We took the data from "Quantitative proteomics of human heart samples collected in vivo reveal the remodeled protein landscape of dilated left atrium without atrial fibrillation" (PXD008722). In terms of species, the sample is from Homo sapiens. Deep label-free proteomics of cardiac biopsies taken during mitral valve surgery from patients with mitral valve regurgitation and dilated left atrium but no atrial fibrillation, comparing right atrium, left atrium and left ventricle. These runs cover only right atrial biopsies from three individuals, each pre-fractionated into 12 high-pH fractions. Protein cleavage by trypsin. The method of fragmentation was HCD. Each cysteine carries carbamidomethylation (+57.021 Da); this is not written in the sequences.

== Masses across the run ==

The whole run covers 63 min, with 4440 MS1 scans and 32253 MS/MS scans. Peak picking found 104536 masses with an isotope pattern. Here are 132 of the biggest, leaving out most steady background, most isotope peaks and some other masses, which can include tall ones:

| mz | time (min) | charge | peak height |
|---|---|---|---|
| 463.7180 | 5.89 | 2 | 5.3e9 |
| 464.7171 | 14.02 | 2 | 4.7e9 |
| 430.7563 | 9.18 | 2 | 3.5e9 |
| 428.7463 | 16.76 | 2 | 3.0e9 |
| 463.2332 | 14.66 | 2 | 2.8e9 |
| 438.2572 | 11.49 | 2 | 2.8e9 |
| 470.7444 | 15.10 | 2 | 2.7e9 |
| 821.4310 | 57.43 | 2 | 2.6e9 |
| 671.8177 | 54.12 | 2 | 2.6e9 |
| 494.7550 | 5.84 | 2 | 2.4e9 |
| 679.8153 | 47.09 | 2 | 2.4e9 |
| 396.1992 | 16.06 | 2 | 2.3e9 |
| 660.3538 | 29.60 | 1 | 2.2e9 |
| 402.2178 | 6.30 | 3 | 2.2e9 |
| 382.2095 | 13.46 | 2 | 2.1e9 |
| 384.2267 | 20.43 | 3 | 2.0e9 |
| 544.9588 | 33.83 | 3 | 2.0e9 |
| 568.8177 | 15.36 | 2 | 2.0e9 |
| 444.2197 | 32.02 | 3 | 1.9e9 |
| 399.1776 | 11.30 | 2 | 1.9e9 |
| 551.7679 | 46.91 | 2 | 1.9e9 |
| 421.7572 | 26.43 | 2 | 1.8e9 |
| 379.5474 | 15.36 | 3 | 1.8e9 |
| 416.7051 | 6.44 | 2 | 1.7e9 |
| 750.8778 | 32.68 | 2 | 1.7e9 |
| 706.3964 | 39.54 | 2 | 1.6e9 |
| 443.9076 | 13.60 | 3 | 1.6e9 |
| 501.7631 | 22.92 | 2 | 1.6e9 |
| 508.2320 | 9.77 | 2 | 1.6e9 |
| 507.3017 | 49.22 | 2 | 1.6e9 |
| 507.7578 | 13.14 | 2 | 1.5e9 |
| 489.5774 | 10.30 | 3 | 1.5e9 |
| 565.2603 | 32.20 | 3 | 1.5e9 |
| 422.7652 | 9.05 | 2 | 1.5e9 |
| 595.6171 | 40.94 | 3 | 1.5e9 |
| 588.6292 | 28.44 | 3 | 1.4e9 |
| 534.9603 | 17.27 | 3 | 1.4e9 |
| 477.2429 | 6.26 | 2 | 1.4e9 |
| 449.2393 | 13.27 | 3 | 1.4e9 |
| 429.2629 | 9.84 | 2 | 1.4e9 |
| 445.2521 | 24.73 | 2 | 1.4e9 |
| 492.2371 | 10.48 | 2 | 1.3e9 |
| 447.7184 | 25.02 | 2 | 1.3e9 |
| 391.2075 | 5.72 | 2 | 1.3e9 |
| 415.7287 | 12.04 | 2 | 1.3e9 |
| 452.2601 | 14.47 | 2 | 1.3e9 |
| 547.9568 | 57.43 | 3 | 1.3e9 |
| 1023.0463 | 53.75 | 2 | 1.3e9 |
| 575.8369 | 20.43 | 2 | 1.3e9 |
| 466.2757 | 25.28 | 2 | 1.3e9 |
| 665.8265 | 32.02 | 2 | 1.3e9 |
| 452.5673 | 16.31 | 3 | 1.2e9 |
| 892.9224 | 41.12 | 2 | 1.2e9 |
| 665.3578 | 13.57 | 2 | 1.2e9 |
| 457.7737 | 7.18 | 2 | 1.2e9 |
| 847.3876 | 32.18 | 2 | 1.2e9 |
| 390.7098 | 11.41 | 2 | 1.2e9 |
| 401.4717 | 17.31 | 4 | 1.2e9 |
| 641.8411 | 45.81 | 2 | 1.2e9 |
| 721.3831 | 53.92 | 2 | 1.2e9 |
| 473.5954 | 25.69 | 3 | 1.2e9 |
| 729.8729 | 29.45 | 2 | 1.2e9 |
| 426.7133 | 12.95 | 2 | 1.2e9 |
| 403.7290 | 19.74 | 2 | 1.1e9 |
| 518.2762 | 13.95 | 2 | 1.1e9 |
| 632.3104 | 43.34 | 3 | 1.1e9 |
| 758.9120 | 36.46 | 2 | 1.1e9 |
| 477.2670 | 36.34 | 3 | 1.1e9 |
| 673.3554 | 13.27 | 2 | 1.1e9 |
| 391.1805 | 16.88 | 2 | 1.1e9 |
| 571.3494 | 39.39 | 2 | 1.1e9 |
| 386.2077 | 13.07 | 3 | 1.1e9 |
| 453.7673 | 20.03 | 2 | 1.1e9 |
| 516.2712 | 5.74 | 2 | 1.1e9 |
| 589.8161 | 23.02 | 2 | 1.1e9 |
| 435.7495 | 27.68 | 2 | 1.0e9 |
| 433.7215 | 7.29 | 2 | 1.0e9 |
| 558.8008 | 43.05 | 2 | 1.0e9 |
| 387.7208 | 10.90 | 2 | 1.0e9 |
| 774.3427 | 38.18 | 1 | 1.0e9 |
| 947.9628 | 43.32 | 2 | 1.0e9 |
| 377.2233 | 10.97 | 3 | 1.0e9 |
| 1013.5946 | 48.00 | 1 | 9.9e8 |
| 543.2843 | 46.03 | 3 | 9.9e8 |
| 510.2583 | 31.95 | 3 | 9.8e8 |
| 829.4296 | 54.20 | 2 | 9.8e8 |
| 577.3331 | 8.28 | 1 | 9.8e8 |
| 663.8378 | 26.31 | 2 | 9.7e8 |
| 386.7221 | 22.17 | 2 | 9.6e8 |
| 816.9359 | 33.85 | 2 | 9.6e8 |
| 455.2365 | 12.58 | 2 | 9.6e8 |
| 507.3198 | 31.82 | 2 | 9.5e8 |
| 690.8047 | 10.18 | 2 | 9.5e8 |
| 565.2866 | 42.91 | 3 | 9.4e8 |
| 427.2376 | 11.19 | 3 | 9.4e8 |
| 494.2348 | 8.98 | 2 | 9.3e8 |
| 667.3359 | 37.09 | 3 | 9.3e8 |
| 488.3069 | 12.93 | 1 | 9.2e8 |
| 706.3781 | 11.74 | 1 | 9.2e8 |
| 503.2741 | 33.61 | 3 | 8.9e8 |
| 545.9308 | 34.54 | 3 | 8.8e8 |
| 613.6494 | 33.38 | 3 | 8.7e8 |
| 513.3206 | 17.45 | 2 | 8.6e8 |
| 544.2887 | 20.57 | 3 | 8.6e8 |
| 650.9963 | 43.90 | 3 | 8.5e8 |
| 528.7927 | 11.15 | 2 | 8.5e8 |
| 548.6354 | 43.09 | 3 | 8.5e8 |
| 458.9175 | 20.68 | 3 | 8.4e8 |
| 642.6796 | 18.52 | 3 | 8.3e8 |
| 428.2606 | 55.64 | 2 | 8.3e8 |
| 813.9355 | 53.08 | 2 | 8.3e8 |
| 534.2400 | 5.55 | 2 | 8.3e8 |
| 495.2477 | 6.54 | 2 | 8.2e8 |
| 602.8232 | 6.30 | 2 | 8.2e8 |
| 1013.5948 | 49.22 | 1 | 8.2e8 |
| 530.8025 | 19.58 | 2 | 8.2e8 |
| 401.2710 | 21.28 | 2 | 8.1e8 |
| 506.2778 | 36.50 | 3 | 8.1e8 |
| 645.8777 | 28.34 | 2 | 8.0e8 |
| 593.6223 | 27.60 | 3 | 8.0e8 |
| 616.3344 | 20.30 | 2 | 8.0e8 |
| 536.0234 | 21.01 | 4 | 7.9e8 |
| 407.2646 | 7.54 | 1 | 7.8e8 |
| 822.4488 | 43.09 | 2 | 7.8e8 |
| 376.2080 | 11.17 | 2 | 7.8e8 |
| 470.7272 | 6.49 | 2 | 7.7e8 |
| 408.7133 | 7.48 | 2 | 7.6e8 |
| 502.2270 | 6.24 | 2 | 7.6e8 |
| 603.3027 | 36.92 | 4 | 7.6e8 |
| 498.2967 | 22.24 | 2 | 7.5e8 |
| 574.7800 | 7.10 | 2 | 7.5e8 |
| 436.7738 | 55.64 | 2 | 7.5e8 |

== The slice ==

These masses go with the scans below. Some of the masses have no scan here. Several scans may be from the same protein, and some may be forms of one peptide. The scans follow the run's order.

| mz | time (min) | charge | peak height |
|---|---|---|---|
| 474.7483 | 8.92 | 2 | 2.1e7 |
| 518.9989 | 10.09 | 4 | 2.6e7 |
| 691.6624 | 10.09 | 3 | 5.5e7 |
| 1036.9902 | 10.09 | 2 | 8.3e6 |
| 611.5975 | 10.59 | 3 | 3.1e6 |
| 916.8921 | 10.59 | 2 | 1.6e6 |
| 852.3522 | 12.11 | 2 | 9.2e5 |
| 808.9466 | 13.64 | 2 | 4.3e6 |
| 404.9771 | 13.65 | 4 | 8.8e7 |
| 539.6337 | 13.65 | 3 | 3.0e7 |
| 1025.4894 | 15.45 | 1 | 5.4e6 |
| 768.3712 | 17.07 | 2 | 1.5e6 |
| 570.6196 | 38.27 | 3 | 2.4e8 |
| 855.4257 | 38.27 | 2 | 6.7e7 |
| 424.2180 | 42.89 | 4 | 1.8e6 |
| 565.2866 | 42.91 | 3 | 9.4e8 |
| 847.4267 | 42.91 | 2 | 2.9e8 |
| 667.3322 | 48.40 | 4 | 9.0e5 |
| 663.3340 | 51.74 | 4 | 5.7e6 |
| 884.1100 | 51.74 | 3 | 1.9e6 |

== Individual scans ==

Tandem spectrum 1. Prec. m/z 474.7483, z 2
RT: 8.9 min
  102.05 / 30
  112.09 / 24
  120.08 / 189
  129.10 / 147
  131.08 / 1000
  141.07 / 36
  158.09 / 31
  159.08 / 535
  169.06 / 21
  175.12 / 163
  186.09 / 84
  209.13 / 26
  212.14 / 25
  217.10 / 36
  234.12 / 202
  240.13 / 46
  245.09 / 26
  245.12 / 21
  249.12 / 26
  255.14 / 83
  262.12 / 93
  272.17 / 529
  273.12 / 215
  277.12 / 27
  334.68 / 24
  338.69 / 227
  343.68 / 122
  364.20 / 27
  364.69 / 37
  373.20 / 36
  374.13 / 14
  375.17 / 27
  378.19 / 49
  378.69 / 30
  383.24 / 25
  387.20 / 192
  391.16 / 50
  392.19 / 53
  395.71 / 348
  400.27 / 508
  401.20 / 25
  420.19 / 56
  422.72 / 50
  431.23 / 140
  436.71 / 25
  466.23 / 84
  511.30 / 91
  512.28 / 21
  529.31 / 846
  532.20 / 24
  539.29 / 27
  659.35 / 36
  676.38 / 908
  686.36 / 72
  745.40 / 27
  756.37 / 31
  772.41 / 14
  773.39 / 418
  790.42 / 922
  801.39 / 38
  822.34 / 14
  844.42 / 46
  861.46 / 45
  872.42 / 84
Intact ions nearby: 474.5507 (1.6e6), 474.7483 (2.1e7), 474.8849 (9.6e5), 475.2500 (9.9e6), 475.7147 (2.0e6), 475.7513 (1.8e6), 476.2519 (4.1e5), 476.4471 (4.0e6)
Best candidate: SANFQ[+0.9840]KPR (near certain)
Peaks accounted for: immonium R-17 at 112.09 | immonium F at 120.08 | a(2) at 131.08 | b(2)-18 at 141.07 | y(1)-17 at 158.09 | b(2) at 159.08 | y(1) at 175.12 | internal AN at 186.09 | internal NF-28 at 234.12 | a(3) at 245.12 | internal FQ[+0.9840]-28 at 249.12 | y(2)-17 at 255.14 | internal NF at 262.12 | y(2) at 272.17 | b(3) at 273.12 | internal FQ[+0.9840] at 277.12 | y(5)^2+ at 338.69 | b(7)-18^2+ at 378.69 | y(3)-17 at 383.24 | y(6)-17^2+ at 387.20 | internal NFQ[+0.9840] at 391.16 | a(4) at 392.19 | y(6)^2+ at 395.71 | y(3) at 400.27 | b(4) at 420.19 | y(7)-17^2+ at 422.72 | y(7)^2+ at 431.23 | precursor-17^2+ at 466.23 | y(4)-18 at 511.30 | y(4)-17 at 512.28 | y(4) at 529.31 | b(5)-17 at 532.20 | y(5)-17 at 659.35 | y(5) at 676.38 | b(7)-18 at 756.37 | y(6)-17 at 773.39 | y(6) at 790.42 | y(7)-17 at 844.42 | y(7) at 861.46

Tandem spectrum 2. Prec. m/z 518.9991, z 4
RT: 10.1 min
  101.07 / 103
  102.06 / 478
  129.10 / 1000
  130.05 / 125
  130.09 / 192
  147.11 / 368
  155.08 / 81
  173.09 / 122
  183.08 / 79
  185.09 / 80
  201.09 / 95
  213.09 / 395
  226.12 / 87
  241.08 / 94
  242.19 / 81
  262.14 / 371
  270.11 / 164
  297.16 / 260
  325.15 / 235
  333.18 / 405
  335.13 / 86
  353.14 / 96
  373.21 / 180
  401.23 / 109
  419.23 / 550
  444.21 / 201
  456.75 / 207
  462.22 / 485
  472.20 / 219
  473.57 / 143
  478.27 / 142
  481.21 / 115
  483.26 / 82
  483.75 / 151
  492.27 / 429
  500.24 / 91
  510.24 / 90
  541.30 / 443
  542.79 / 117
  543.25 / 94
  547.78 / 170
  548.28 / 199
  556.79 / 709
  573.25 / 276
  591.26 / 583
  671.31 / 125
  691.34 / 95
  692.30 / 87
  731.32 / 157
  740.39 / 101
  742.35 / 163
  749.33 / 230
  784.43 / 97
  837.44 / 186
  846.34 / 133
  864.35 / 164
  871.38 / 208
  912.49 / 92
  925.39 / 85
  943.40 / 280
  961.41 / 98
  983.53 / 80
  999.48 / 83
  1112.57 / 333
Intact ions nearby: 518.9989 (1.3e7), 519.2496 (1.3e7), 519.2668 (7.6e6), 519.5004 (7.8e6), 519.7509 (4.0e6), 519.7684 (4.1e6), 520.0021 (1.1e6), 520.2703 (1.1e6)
Best candidate: LKQREEQAEPDGTEEADK (near certain)
Peaks accounted for: immonium Q at 101.07 | immonium E at 102.06 | y(1)-18 at 129.10 | y(1)-17 at 130.09 | y(1) at 147.11 | internal PD-28 at 185.09 | internal PD at 213.09 | b(2) at 242.19 | y(2) at 262.14 | internal PDG at 270.11 | y(3) at 333.18 | y(4)-18 at 444.21 | b(7)^2+ at 456.75 | y(4) at 462.22 | y(9)-18^2+ at 472.20 | y(9)^2+ at 481.21 | b(8)-18^2+ at 483.26 | b(8)-17^2+ at 483.75 | b(8)^2+ at 492.27 | internal QREE at 543.25 | b(9)-18^2+ at 547.78 | b(9)-17^2+ at 548.28 | b(9)^2+ at 556.79 | y(5)-18 at 573.25 | y(5) at 591.26 | b(12)^2+ at 691.34 | y(7)-18 at 731.32 | y(7) at 749.33 | b(6) at 784.43 | y(8)-18 at 846.34 | y(8) at 864.35 | b(7) at 912.49 | y(9)-18 at 943.40 | y(9) at 961.41 | b(8) at 983.53 | b(9) at 1112.57
Probably co-isolated: EAPAQPAPEK (2+), giving b(2) at 201.09 | y(3) at 373.21 | y(5) at 541.30 | y(7) at 740.39 | y(8) at 837.44

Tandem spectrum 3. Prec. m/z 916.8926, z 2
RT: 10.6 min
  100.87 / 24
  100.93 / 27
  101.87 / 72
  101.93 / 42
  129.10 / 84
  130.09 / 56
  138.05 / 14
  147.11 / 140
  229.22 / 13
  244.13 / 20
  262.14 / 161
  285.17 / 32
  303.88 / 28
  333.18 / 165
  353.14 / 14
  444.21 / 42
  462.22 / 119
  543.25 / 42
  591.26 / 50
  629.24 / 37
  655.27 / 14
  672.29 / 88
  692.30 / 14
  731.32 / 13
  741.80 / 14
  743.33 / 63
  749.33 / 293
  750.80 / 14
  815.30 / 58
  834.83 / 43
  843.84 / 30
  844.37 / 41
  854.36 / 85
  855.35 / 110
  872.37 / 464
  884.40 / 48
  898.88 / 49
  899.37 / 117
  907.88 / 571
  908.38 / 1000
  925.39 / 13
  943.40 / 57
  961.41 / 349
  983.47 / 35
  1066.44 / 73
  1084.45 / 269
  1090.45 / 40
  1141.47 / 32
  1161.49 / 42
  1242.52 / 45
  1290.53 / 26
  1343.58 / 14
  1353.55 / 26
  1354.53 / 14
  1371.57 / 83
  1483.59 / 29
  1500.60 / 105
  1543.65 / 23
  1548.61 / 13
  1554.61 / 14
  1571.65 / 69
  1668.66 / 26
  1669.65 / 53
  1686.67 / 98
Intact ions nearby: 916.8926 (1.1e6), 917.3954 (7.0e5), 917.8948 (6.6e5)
Relative to scan 2, the neutral mass is about 240.20 Da lighter. Recurring here: scan 2's y(1), y(2), y(3), y(4), y(5), y(7) and y(9). Shifted by that mass: that scan's b(7) to 672.29 (b(5) here), b(8) to 743.33 (b(6) here), b(9) to 872.37 (b(7) here).
Best candidate: QREEQ[+0.9840]AEPDGTEEADK (near certain)
Peaks accounted for: y(1)-18 at 129.10 | y(1)-17 at 130.09 | y(1) at 147.11 | y(2)-18 at 244.13 | y(2) at 262.14 | b(2) at 285.17 | y(3) at 333.18 | y(4)-18 at 444.21 | y(4) at 462.22 | b(4) at 543.25 | y(5) at 591.26 | internal PDGTEE at 629.24 | b(5)-17 at 655.27 | b(5) at 672.29 | y(6) at 692.30 | y(7)-18 at 731.32 | b(13)-18^2+ at 741.80 | b(6) at 743.33 | y(7) at 749.33 | b(13)^2+ at 750.80 | b(15)-18^2+ at 834.83 | b(15)^2+ at 843.84 | a(7) at 844.37 | b(7)-18 at 854.36 | b(7)-17 at 855.35 | b(7) at 872.37 | precursor-18^2+ at 907.88 | precursor-17^2+ at 908.38 | y(9)-18 at 943.40 | y(9) at 961.41 | b(9)-18 at 1066.44 | b(9) at 1084.45 | y(10) at 1090.45 | b(10) at 1141.47 | y(11) at 1161.49 | b(11) at 1242.52 | y(12) at 1290.53 | b(12)-18 at 1353.55 | b(12)-17 at 1354.53 | b(12) at 1371.57 | b(13)-17 at 1483.59 | b(13) at 1500.60 | a(14) at 1543.65 | y(14) at 1548.61 | b(14)-17 at 1554.61 | b(14) at 1571.65 | b(15)-18 at 1668.66 | b(15)-17 at 1669.65 | b(15) at 1686.67

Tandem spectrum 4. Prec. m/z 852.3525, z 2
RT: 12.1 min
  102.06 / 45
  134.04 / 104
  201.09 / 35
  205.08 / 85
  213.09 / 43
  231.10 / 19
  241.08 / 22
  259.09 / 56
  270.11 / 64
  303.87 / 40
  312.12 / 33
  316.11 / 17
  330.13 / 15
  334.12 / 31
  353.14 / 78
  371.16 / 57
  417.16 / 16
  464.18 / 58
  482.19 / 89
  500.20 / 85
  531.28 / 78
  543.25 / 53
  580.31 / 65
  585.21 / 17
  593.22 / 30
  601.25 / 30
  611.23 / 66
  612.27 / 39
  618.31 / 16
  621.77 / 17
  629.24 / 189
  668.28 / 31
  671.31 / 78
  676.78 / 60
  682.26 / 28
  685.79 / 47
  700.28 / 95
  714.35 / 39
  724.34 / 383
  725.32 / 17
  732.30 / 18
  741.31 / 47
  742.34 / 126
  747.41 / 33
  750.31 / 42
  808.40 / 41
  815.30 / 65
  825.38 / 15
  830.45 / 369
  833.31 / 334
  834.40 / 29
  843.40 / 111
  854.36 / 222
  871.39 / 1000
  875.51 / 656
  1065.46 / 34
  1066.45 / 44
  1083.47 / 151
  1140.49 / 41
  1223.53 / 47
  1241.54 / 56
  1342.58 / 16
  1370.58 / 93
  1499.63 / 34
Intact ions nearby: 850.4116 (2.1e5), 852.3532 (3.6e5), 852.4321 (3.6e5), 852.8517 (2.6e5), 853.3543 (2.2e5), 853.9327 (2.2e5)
Best candidate: QREEQAEPDGTEEAD (near certain)
Peaks accounted for: immonium E at 102.06 | y(1) at 134.04 | internal AE at 201.09 | y(2) at 205.08 | internal PD at 213.09 | internal TE at 231.10 | internal EE-18 at 241.08 | internal EE at 259.09 | internal PDG at 270.11 | internal EEA-18 at 312.12 | y(3)-18 at 316.11 | internal EEA at 330.13 | y(3) at 334.12 | internal PDGT at 371.16 | internal GTEE at 417.16 | internal PDGTE at 500.20 | b(4) at 543.25 | b(11)-18^2+ at 612.27 | internal PDGTEE at 629.24 | b(5) at 671.31 | b(12)-18^2+ at 676.78 | b(12)^2+ at 685.79 | a(6) at 714.35 | b(6)-18 at 724.34 | b(6)-17 at 725.32 | b(13)-18^2+ at 741.31 | b(6) at 742.34 | b(13)^2+ at 750.31 | y(8)-18 at 815.30 | y(8) at 833.31 | a(7) at 843.40 | b(7)-17 at 854.36 | b(7) at 871.39 | b(9)-18 at 1065.46 | b(9)-17 at 1066.45 | b(9) at 1083.47 | b(10) at 1140.49 | b(11)-18 at 1223.53 | b(11) at 1241.54 | a(12) at 1342.58 | b(12) at 1370.58 | b(13) at 1499.63

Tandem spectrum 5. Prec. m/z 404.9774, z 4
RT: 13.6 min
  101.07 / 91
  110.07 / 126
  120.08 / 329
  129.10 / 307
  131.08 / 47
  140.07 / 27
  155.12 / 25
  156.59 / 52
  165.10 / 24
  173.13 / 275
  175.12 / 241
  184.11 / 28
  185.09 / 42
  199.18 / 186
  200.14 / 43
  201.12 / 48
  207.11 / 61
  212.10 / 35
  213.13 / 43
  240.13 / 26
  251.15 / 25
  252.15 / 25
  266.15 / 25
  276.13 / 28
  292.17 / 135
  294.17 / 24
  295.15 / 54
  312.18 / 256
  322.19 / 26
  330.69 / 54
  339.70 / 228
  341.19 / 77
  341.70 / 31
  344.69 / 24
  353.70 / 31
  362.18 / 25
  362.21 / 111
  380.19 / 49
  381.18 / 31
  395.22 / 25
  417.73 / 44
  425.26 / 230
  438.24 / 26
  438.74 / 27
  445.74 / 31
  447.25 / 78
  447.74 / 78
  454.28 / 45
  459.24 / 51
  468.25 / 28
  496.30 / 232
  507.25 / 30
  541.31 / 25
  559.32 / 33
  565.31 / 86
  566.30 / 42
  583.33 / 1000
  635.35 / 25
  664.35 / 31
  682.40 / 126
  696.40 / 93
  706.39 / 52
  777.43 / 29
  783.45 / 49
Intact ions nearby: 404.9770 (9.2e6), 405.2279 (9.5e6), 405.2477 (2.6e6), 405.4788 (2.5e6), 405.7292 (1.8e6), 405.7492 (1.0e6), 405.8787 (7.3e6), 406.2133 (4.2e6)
Best candidate: AKKGSSFQTVSALHR (near certain)
Peaks accounted for: immonium Q at 101.07 | immonium H at 110.07 | immonium F at 120.08 | y(2)^2+ at 156.59 | internal TV-28 at 173.13 | y(1) at 175.12 | b(2) at 200.14 | internal TV at 201.12 | y(3)^2+ at 213.13 | internal LH at 251.15 | internal FQ at 276.13 | y(5)^2+ at 292.17 | y(2)-18 at 294.17 | y(2)-17 at 295.15 | y(2) at 312.18 | internal ALH at 322.19 | y(6)^2+ at 341.70 | b(7)-18^2+ at 344.69 | b(7)^2+ at 353.70 | b(8)^2+ at 417.73 | y(3) at 425.26 | y(8)-18^2+ at 447.25 | y(8)-17^2+ at 447.74 | b(5)-18 at 454.28 | b(9)-18^2+ at 459.24 | b(9)^2+ at 468.25 | y(4) at 496.30 | b(6)-18 at 541.31 | b(6) at 559.32 | y(5)-17 at 566.30 | y(5) at 583.33 | y(6) at 682.40 | b(7) at 706.39 | y(7) at 783.45

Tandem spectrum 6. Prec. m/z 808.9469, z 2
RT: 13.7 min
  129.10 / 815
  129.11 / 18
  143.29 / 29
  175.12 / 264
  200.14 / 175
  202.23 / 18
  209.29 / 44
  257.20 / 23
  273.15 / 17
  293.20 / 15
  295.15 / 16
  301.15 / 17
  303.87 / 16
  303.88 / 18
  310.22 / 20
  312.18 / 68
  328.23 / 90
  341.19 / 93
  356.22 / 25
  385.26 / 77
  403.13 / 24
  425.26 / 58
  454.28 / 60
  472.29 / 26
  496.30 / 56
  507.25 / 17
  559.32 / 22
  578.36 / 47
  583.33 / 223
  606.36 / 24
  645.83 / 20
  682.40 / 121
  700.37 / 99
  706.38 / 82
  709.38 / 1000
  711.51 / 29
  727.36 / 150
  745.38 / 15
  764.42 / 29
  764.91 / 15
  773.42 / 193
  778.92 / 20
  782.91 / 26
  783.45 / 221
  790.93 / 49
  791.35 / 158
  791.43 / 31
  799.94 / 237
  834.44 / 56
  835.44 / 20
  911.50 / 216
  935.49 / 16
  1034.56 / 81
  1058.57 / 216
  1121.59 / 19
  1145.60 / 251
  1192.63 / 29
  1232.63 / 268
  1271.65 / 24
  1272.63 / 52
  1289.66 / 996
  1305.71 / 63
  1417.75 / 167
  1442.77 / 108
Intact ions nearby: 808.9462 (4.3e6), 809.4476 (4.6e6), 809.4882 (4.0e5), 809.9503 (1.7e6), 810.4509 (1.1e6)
The same neutral mass as scan 5, in a different charge state and at about the same time. Shared peaks include that scan's b(7), y(1), y(2), y(3), y(4), y(5), y(6) and y(7).
Best candidate: AKKGSSFQTVSALHR (near certain)
Peaks accounted for: y(1) at 175.12 | b(2) at 200.14 | internal KK at 257.20 | internal KGS at 273.15 | y(2)-17 at 295.15 | b(3)-18 at 310.22 | y(2) at 312.18 | b(3) at 328.23 | b(4) at 385.26 | y(3) at 425.26 | b(5)-18 at 454.28 | b(5) at 472.29 | y(4) at 496.30 | b(6) at 559.32 | y(5) at 583.33 | y(6) at 682.40 | y(13)-18^2+ at 700.37 | b(7) at 706.38 | y(13)^2+ at 709.38 | y(14)-18^2+ at 764.42 | y(14)-17^2+ at 764.91 | y(14)^2+ at 773.42 | y(7) at 783.45 | precursor-18^2+ at 799.94 | b(8) at 834.44 | y(8) at 911.50 | b(9) at 935.49 | b(10) at 1034.56 | y(9) at 1058.57 | b(11) at 1121.59 | y(10) at 1145.60 | b(12) at 1192.63 | y(11) at 1232.63 | y(12)-18 at 1271.65 | y(12)-17 at 1272.63 | y(12) at 1289.66 | b(13) at 1305.71 | y(13) at 1417.75 | b(14) at 1442.77

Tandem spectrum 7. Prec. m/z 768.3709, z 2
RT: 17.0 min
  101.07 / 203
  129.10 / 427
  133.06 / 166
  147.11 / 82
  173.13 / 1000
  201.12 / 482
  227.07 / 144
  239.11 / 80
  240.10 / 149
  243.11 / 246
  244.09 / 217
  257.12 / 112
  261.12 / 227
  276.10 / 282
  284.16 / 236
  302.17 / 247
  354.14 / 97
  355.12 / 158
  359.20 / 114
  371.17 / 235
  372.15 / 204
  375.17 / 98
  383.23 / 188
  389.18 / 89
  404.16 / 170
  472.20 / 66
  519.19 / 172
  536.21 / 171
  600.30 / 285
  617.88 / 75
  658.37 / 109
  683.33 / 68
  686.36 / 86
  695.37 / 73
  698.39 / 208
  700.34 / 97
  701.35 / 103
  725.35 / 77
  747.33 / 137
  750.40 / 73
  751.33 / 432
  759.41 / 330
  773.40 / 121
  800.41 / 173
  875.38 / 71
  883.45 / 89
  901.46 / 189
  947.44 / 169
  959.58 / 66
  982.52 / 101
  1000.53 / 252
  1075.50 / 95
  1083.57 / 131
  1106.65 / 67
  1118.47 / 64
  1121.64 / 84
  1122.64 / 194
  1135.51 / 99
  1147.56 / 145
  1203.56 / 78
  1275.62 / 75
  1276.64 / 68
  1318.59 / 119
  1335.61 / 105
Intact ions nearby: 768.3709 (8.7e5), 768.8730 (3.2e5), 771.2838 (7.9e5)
Best candidate: TVTVKEDQVM[+15.9949]QQN (near certain)
Peaks accounted for: immonium Q at 101.07 | y(1) at 133.06 | a(2) at 173.13 | b(2) at 201.12 | y(2)-18 at 243.11 | y(2)-17 at 244.09 | internal QQ at 257.12 | y(2) at 261.12 | internal M[+15.9949]Q at 276.10 | b(3)-18 at 284.16 | b(3) at 302.17 | y(3)-18 at 371.17 | y(3)-17 at 372.15 | internal QVM[+15.9949] at 375.17 | b(4)-18 at 383.23 | y(3) at 389.18 | internal M[+15.9949]QQ at 404.16 | internal EDQV at 472.20 | y(4)-17 at 519.19 | y(4) at 536.21 | b(6) at 658.37 | b(7) at 773.40 | b(8)-18 at 883.45 | b(8) at 901.46 | b(9)-18 at 982.52 | b(9) at 1000.53 | b(10)-64 at 1083.57 | y(9)-17 at 1118.47 | y(9) at 1135.51 | b(10) at 1147.56 | b(11) at 1275.62 | y(11)-17 at 1318.59 | y(11) at 1335.61

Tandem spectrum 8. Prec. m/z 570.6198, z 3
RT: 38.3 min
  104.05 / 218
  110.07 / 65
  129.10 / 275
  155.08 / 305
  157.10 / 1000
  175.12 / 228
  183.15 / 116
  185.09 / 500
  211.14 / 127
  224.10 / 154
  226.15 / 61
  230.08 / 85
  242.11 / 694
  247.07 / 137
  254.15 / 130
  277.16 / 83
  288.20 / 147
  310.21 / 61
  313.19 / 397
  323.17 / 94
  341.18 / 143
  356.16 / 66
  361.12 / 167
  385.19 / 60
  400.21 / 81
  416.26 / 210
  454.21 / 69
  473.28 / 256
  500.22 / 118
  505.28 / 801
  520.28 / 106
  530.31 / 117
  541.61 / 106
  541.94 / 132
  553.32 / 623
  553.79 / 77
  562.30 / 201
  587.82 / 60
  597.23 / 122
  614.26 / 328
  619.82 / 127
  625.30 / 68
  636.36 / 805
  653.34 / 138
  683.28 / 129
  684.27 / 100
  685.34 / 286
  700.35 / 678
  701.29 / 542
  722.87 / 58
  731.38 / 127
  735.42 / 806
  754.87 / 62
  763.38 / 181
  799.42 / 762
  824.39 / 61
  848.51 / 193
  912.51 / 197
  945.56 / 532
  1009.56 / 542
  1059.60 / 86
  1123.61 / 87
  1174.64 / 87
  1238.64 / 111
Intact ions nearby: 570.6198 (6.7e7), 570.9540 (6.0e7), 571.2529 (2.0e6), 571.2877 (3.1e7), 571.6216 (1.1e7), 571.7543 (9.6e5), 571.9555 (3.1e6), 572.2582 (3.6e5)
Best candidate: SPGVMDNPLVM[+15.9949]HQLR (near certain)
Peaks accounted for: immonium M at 104.05 | immonium H at 110.07 | internal PG at 155.08 | a(2) at 157.10 | y(1) at 175.12 | internal PL-28 at 183.15 | b(2) at 185.09 | internal PL at 211.14 | b(3)-18 at 224.10 | internal DN at 230.08 | b(3) at 242.11 | internal MD at 247.07 | internal PGV at 254.15 | y(4)^2+ at 277.16 | y(2) at 288.20 | internal PLV at 310.21 | a(4) at 313.19 | b(4)-18 at 323.17 | b(4) at 341.18 | internal MDN at 361.12 | internal PGVM at 385.19 | y(6)^2+ at 400.21 | y(3) at 416.26 | b(5)-18 at 454.21 | y(8)-64^2+ at 473.28 | internal PGVMD at 500.22 | y(8)^2+ at 505.28 | y(9)-64^2+ at 530.31 | y(14)^3+ at 541.61 | y(14)^3+ M+1 at 541.94 | y(4) at 553.32 | y(9)-17^2+ at 553.79 | y(9)^2+ at 562.30 | y(10)-64^2+ at 587.82 | internal PGVMDN at 614.26 | y(10)^2+ at 619.82 | y(5)-64 at 636.36 | y(11)-64^2+ at 653.34 | b(7)-18 at 683.28 | b(7)-17 at 684.27 | y(11)^2+ at 685.34 | y(5) at 700.35 | b(7) at 701.29 | y(13)-64^2+ at 731.38 | y(6)-64 at 735.42 | y(13)-17^2+ at 754.87 | y(13)^2+ at 763.38 | y(6) at 799.42 | y(7)-64 at 848.51 | y(7) at 912.51 | y(8)-64 at 945.56 | y(8) at 1009.56 | y(9)-64 at 1059.60 | y(9) at 1123.61 | y(10)-64 at 1174.64 | y(10) at 1238.64

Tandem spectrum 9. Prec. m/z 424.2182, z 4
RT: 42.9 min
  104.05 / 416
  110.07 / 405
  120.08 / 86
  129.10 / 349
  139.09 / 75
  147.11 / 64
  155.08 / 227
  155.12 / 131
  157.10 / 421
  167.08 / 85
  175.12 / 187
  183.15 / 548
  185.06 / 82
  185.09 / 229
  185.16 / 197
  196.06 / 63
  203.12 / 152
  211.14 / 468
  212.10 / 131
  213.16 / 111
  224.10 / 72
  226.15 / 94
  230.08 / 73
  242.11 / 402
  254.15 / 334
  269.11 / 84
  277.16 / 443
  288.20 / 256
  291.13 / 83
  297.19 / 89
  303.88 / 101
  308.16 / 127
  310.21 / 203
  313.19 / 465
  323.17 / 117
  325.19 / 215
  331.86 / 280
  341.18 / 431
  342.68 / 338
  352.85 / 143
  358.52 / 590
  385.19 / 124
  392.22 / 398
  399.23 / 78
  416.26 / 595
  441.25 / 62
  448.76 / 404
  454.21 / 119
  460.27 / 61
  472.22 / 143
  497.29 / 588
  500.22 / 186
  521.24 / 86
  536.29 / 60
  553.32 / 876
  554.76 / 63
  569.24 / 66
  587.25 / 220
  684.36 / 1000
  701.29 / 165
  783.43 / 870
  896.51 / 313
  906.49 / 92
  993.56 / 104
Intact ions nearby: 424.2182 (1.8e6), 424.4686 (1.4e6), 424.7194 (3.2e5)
Compared with scan 8, this peptide measures about 15.99 Da lighter. Shared peaks include scan 8's b(3), b(4), b(7), y(1), y(2), y(3), y(4) and y(4)^2+. Shifted by that mass, divided by the ion's charge: that scan's y(5) to 684.36, y(6) to 783.43, y(6)^2+ to 392.22, y(7) to 896.51, y(8) to 993.56.
Best candidate: SPGVMDNPLVMHQLR (very likely)
Peaks accounted for: immonium M at 104.05 | immonium H at 110.07 | internal PG at 155.08 | a(2) at 157.10 | b(2)-18 at 167.08 | y(1) at 175.12 | internal PL-28 at 183.15 | b(2) at 185.09 | internal LV-28 at 185.16 | internal PL at 211.14 | internal NP at 212.10 | internal LV at 213.16 | b(3)-18 at 224.10 | internal DN at 230.08 | b(3) at 242.11 | internal PGV at 254.15 | internal MH at 269.11 | y(4)^2+ at 277.16 | y(2) at 288.20 | internal PLV at 310.21 | a(4) at 313.19 | b(4)-18 at 323.17 | internal NPL at 325.19 | y(8)^3+ at 331.86 | b(4) at 341.18 | y(5)^2+ at 342.68 | internal PGVM at 385.19 | y(6)^2+ at 392.22 | y(3)-17 at 399.23 | y(3) at 416.26 | internal PLVM at 441.25 | y(7)^2+ at 448.76 | b(5)-18 at 454.21 | b(5) at 472.22 | y(8)^2+ at 497.29 | internal PGVMD at 500.22 | y(4)-17 at 536.29 | y(4) at 553.32 | b(6)-18 at 569.24 | b(6) at 587.25 | y(5) at 684.36 | b(7) at 701.29 | y(6) at 783.43 | y(7) at 896.51 | y(8) at 993.56

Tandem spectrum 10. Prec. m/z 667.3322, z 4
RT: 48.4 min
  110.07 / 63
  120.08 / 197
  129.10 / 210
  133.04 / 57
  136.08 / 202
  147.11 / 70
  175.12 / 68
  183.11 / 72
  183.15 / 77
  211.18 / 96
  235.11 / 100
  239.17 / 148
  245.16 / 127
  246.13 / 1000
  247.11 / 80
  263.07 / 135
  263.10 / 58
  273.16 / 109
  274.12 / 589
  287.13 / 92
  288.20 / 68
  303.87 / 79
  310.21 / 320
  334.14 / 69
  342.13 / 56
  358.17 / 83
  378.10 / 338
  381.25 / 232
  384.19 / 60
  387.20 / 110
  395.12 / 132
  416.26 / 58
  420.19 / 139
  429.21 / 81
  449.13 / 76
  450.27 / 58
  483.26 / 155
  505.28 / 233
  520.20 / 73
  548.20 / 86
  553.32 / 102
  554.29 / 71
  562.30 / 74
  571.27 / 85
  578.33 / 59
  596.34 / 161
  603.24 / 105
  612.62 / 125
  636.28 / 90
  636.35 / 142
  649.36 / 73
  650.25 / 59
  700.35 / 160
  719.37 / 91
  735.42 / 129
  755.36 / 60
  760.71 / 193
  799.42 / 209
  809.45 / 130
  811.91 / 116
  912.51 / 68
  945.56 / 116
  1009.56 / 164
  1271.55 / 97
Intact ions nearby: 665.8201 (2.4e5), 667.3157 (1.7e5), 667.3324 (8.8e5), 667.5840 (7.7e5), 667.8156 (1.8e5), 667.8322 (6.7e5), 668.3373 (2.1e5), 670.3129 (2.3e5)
Compared with scan 8, the neutral mass is about 956.46 Da heavier. The peaks in common include scan 8's y(3), y(4), y(5), y(6), y(7), y(8), y(8)^2+ and y(9)^2+.
Best candidate: CIIPN[+0.9840]ETKSPGVMDNPLVM[+15.9949]HQLR (very likely)
Peaks accounted for: immonium H at 110.07 | a(1) at 133.04 | y(1) at 175.12 | a(2) at 246.13 | b(2) at 274.12 | y(2) at 288.20 | internal PLV at 310.21 | internal PN[+0.9840]E at 342.13 | b(3) at 387.20 | y(3) at 416.26 | y(8)^2+ at 505.28 | y(4) at 553.32 | y(9)^2+ at 562.30 | internal PN[+0.9840]ETK at 571.27 | y(5)-64 at 636.35 | y(5) at 700.35 | y(6)-64 at 735.42 | y(20)^3+ at 760.71 | y(6) at 799.42 | y(14)^2+ at 811.91 | y(7) at 912.51 | y(8)-64 at 945.56 | y(8) at 1009.56

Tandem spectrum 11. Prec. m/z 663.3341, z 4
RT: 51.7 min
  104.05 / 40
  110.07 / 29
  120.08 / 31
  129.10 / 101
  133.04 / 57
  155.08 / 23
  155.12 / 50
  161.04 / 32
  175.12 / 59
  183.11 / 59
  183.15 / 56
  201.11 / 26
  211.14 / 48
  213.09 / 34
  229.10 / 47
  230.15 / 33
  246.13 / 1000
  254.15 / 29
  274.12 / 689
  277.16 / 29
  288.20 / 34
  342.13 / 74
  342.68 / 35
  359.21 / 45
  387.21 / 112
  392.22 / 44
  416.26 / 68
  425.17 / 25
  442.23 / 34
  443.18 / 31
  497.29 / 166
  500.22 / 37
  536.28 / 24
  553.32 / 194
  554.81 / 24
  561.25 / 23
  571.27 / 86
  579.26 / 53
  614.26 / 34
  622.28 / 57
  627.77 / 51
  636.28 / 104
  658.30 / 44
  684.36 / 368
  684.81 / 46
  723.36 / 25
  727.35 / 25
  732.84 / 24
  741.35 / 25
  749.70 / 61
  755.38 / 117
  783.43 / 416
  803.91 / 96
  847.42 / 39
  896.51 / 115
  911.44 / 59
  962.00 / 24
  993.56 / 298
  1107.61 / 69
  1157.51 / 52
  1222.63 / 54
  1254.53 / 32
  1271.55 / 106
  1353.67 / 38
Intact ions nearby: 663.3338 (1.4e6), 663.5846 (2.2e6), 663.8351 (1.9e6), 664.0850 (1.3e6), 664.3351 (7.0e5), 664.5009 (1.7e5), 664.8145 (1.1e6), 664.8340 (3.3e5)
Relative to scan 10, the neutral mass is about 15.99 Da lighter. The peaks in common include scan 10's b(2), b(3), y(1), y(2), y(3) and y(4). Shifted by that mass, divided by the ion's charge: scan 10's y(5) to 684.36, y(6) to 783.43, y(7) to 896.51, y(8) to 993.56, y(8)^2+ to 497.29.
Best candidate: CIIPN[+0.9840]ETKSPGVMDNPLVMHQLR (very likely)
Peaks accounted for: immonium M at 104.05 | immonium H at 110.07 | a(1) at 133.04 | internal PG at 155.08 | y(1) at 175.12 | internal IP-28 at 183.15 | internal IP at 211.14 | internal PN[+0.9840] at 213.09 | internal TK at 230.15 | a(2) at 246.13 | internal PGV at 254.15 | b(2) at 274.12 | y(4)^2+ at 277.16 | y(2) at 288.20 | internal PN[+0.9840]E at 342.13 | y(5)^2+ at 342.68 | a(3) at 359.21 | b(3) at 387.21 | y(6)^2+ at 392.22 | y(3) at 416.26 | internal PN[+0.9840]ET at 443.18 | y(8)^2+ at 497.29 | internal PGVMD at 500.22 | y(14)^3+ at 536.28 | y(4) at 553.32 | internal PN[+0.9840]ETK at 571.27 | internal PGVMDN at 614.26 | internal PN[+0.9840]ETKS at 658.30 | y(5) at 684.36 | y(6) at 783.43 | y(14)^2+ at 803.91 | y(15)^2+ at 847.42 | y(7) at 896.51 | y(17)^2+ at 962.00 | y(8) at 993.56 | y(9) at 1107.61 | y(10) at 1222.63 | y(11) at 1353.67

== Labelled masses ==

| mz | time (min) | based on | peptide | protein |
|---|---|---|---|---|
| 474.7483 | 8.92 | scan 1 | SANFQ[+0.9840]KPR | MYH7 |
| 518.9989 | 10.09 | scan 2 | LKQREEQAEPDGTEEADK | MYH7 |
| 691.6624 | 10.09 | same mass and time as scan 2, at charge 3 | LKQREEQAEPDGTEEADK | MYH7 |
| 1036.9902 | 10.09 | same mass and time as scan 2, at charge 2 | LKQREEQAEPDGTEEADK | MYH7 |
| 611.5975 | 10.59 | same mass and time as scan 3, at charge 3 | QREEQ[+0.9840]AEPDGTEEADK | MYH7 |
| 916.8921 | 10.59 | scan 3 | QREEQ[+0.9840]AEPDGTEEADK | MYH7 |
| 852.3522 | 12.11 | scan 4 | QREEQAEPDGTEEAD | MYH7 |
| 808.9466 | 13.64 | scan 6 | AKKGSSFQTVSALHR | MYH7 |
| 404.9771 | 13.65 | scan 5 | AKKGSSFQTVSALHR | MYH7 |
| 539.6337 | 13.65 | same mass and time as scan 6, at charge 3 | AKKGSSFQTVSALHR | MYH7 |
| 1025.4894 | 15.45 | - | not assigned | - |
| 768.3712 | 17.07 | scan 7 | TVTVKEDQVM[+15.9949]QQN | MYH7 |
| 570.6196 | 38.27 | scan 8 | SPGVMDNPLVM[+15.9949]HQLR | MYH7 |
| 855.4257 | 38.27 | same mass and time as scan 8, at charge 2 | SPGVMDNPLVM[+15.9949]HQLR | MYH7 |
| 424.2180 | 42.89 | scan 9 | SPGVMDNPLVMHQLR | MYH7 |
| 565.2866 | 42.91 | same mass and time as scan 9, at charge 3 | SPGVMDNPLVMHQLR | MYH7 |
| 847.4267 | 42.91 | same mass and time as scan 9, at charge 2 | SPGVMDNPLVMHQLR | MYH7 |
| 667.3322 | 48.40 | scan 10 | CIIPN[+0.9840]ETKSPGVMDNPLVM[+15.9949]HQLR | MYH7 |
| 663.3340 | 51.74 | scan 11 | CIIPN[+0.9840]ETKSPGVMDNPLVMHQLR | MYH7 |
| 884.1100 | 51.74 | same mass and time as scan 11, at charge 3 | CIIPN[+0.9840]ETKSPGVMDNPLVMHQLR | MYH7 |

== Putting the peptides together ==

- Scans 1, 2, 3, 4, 5, 6, 7, 8, 9, 10 and 11: 8 peptides of Myosin-7 (MYH7, P12883). These scans cover residues 68-80, 366-383, 560-567, 638-652 and 672-694 of its 1935 residues.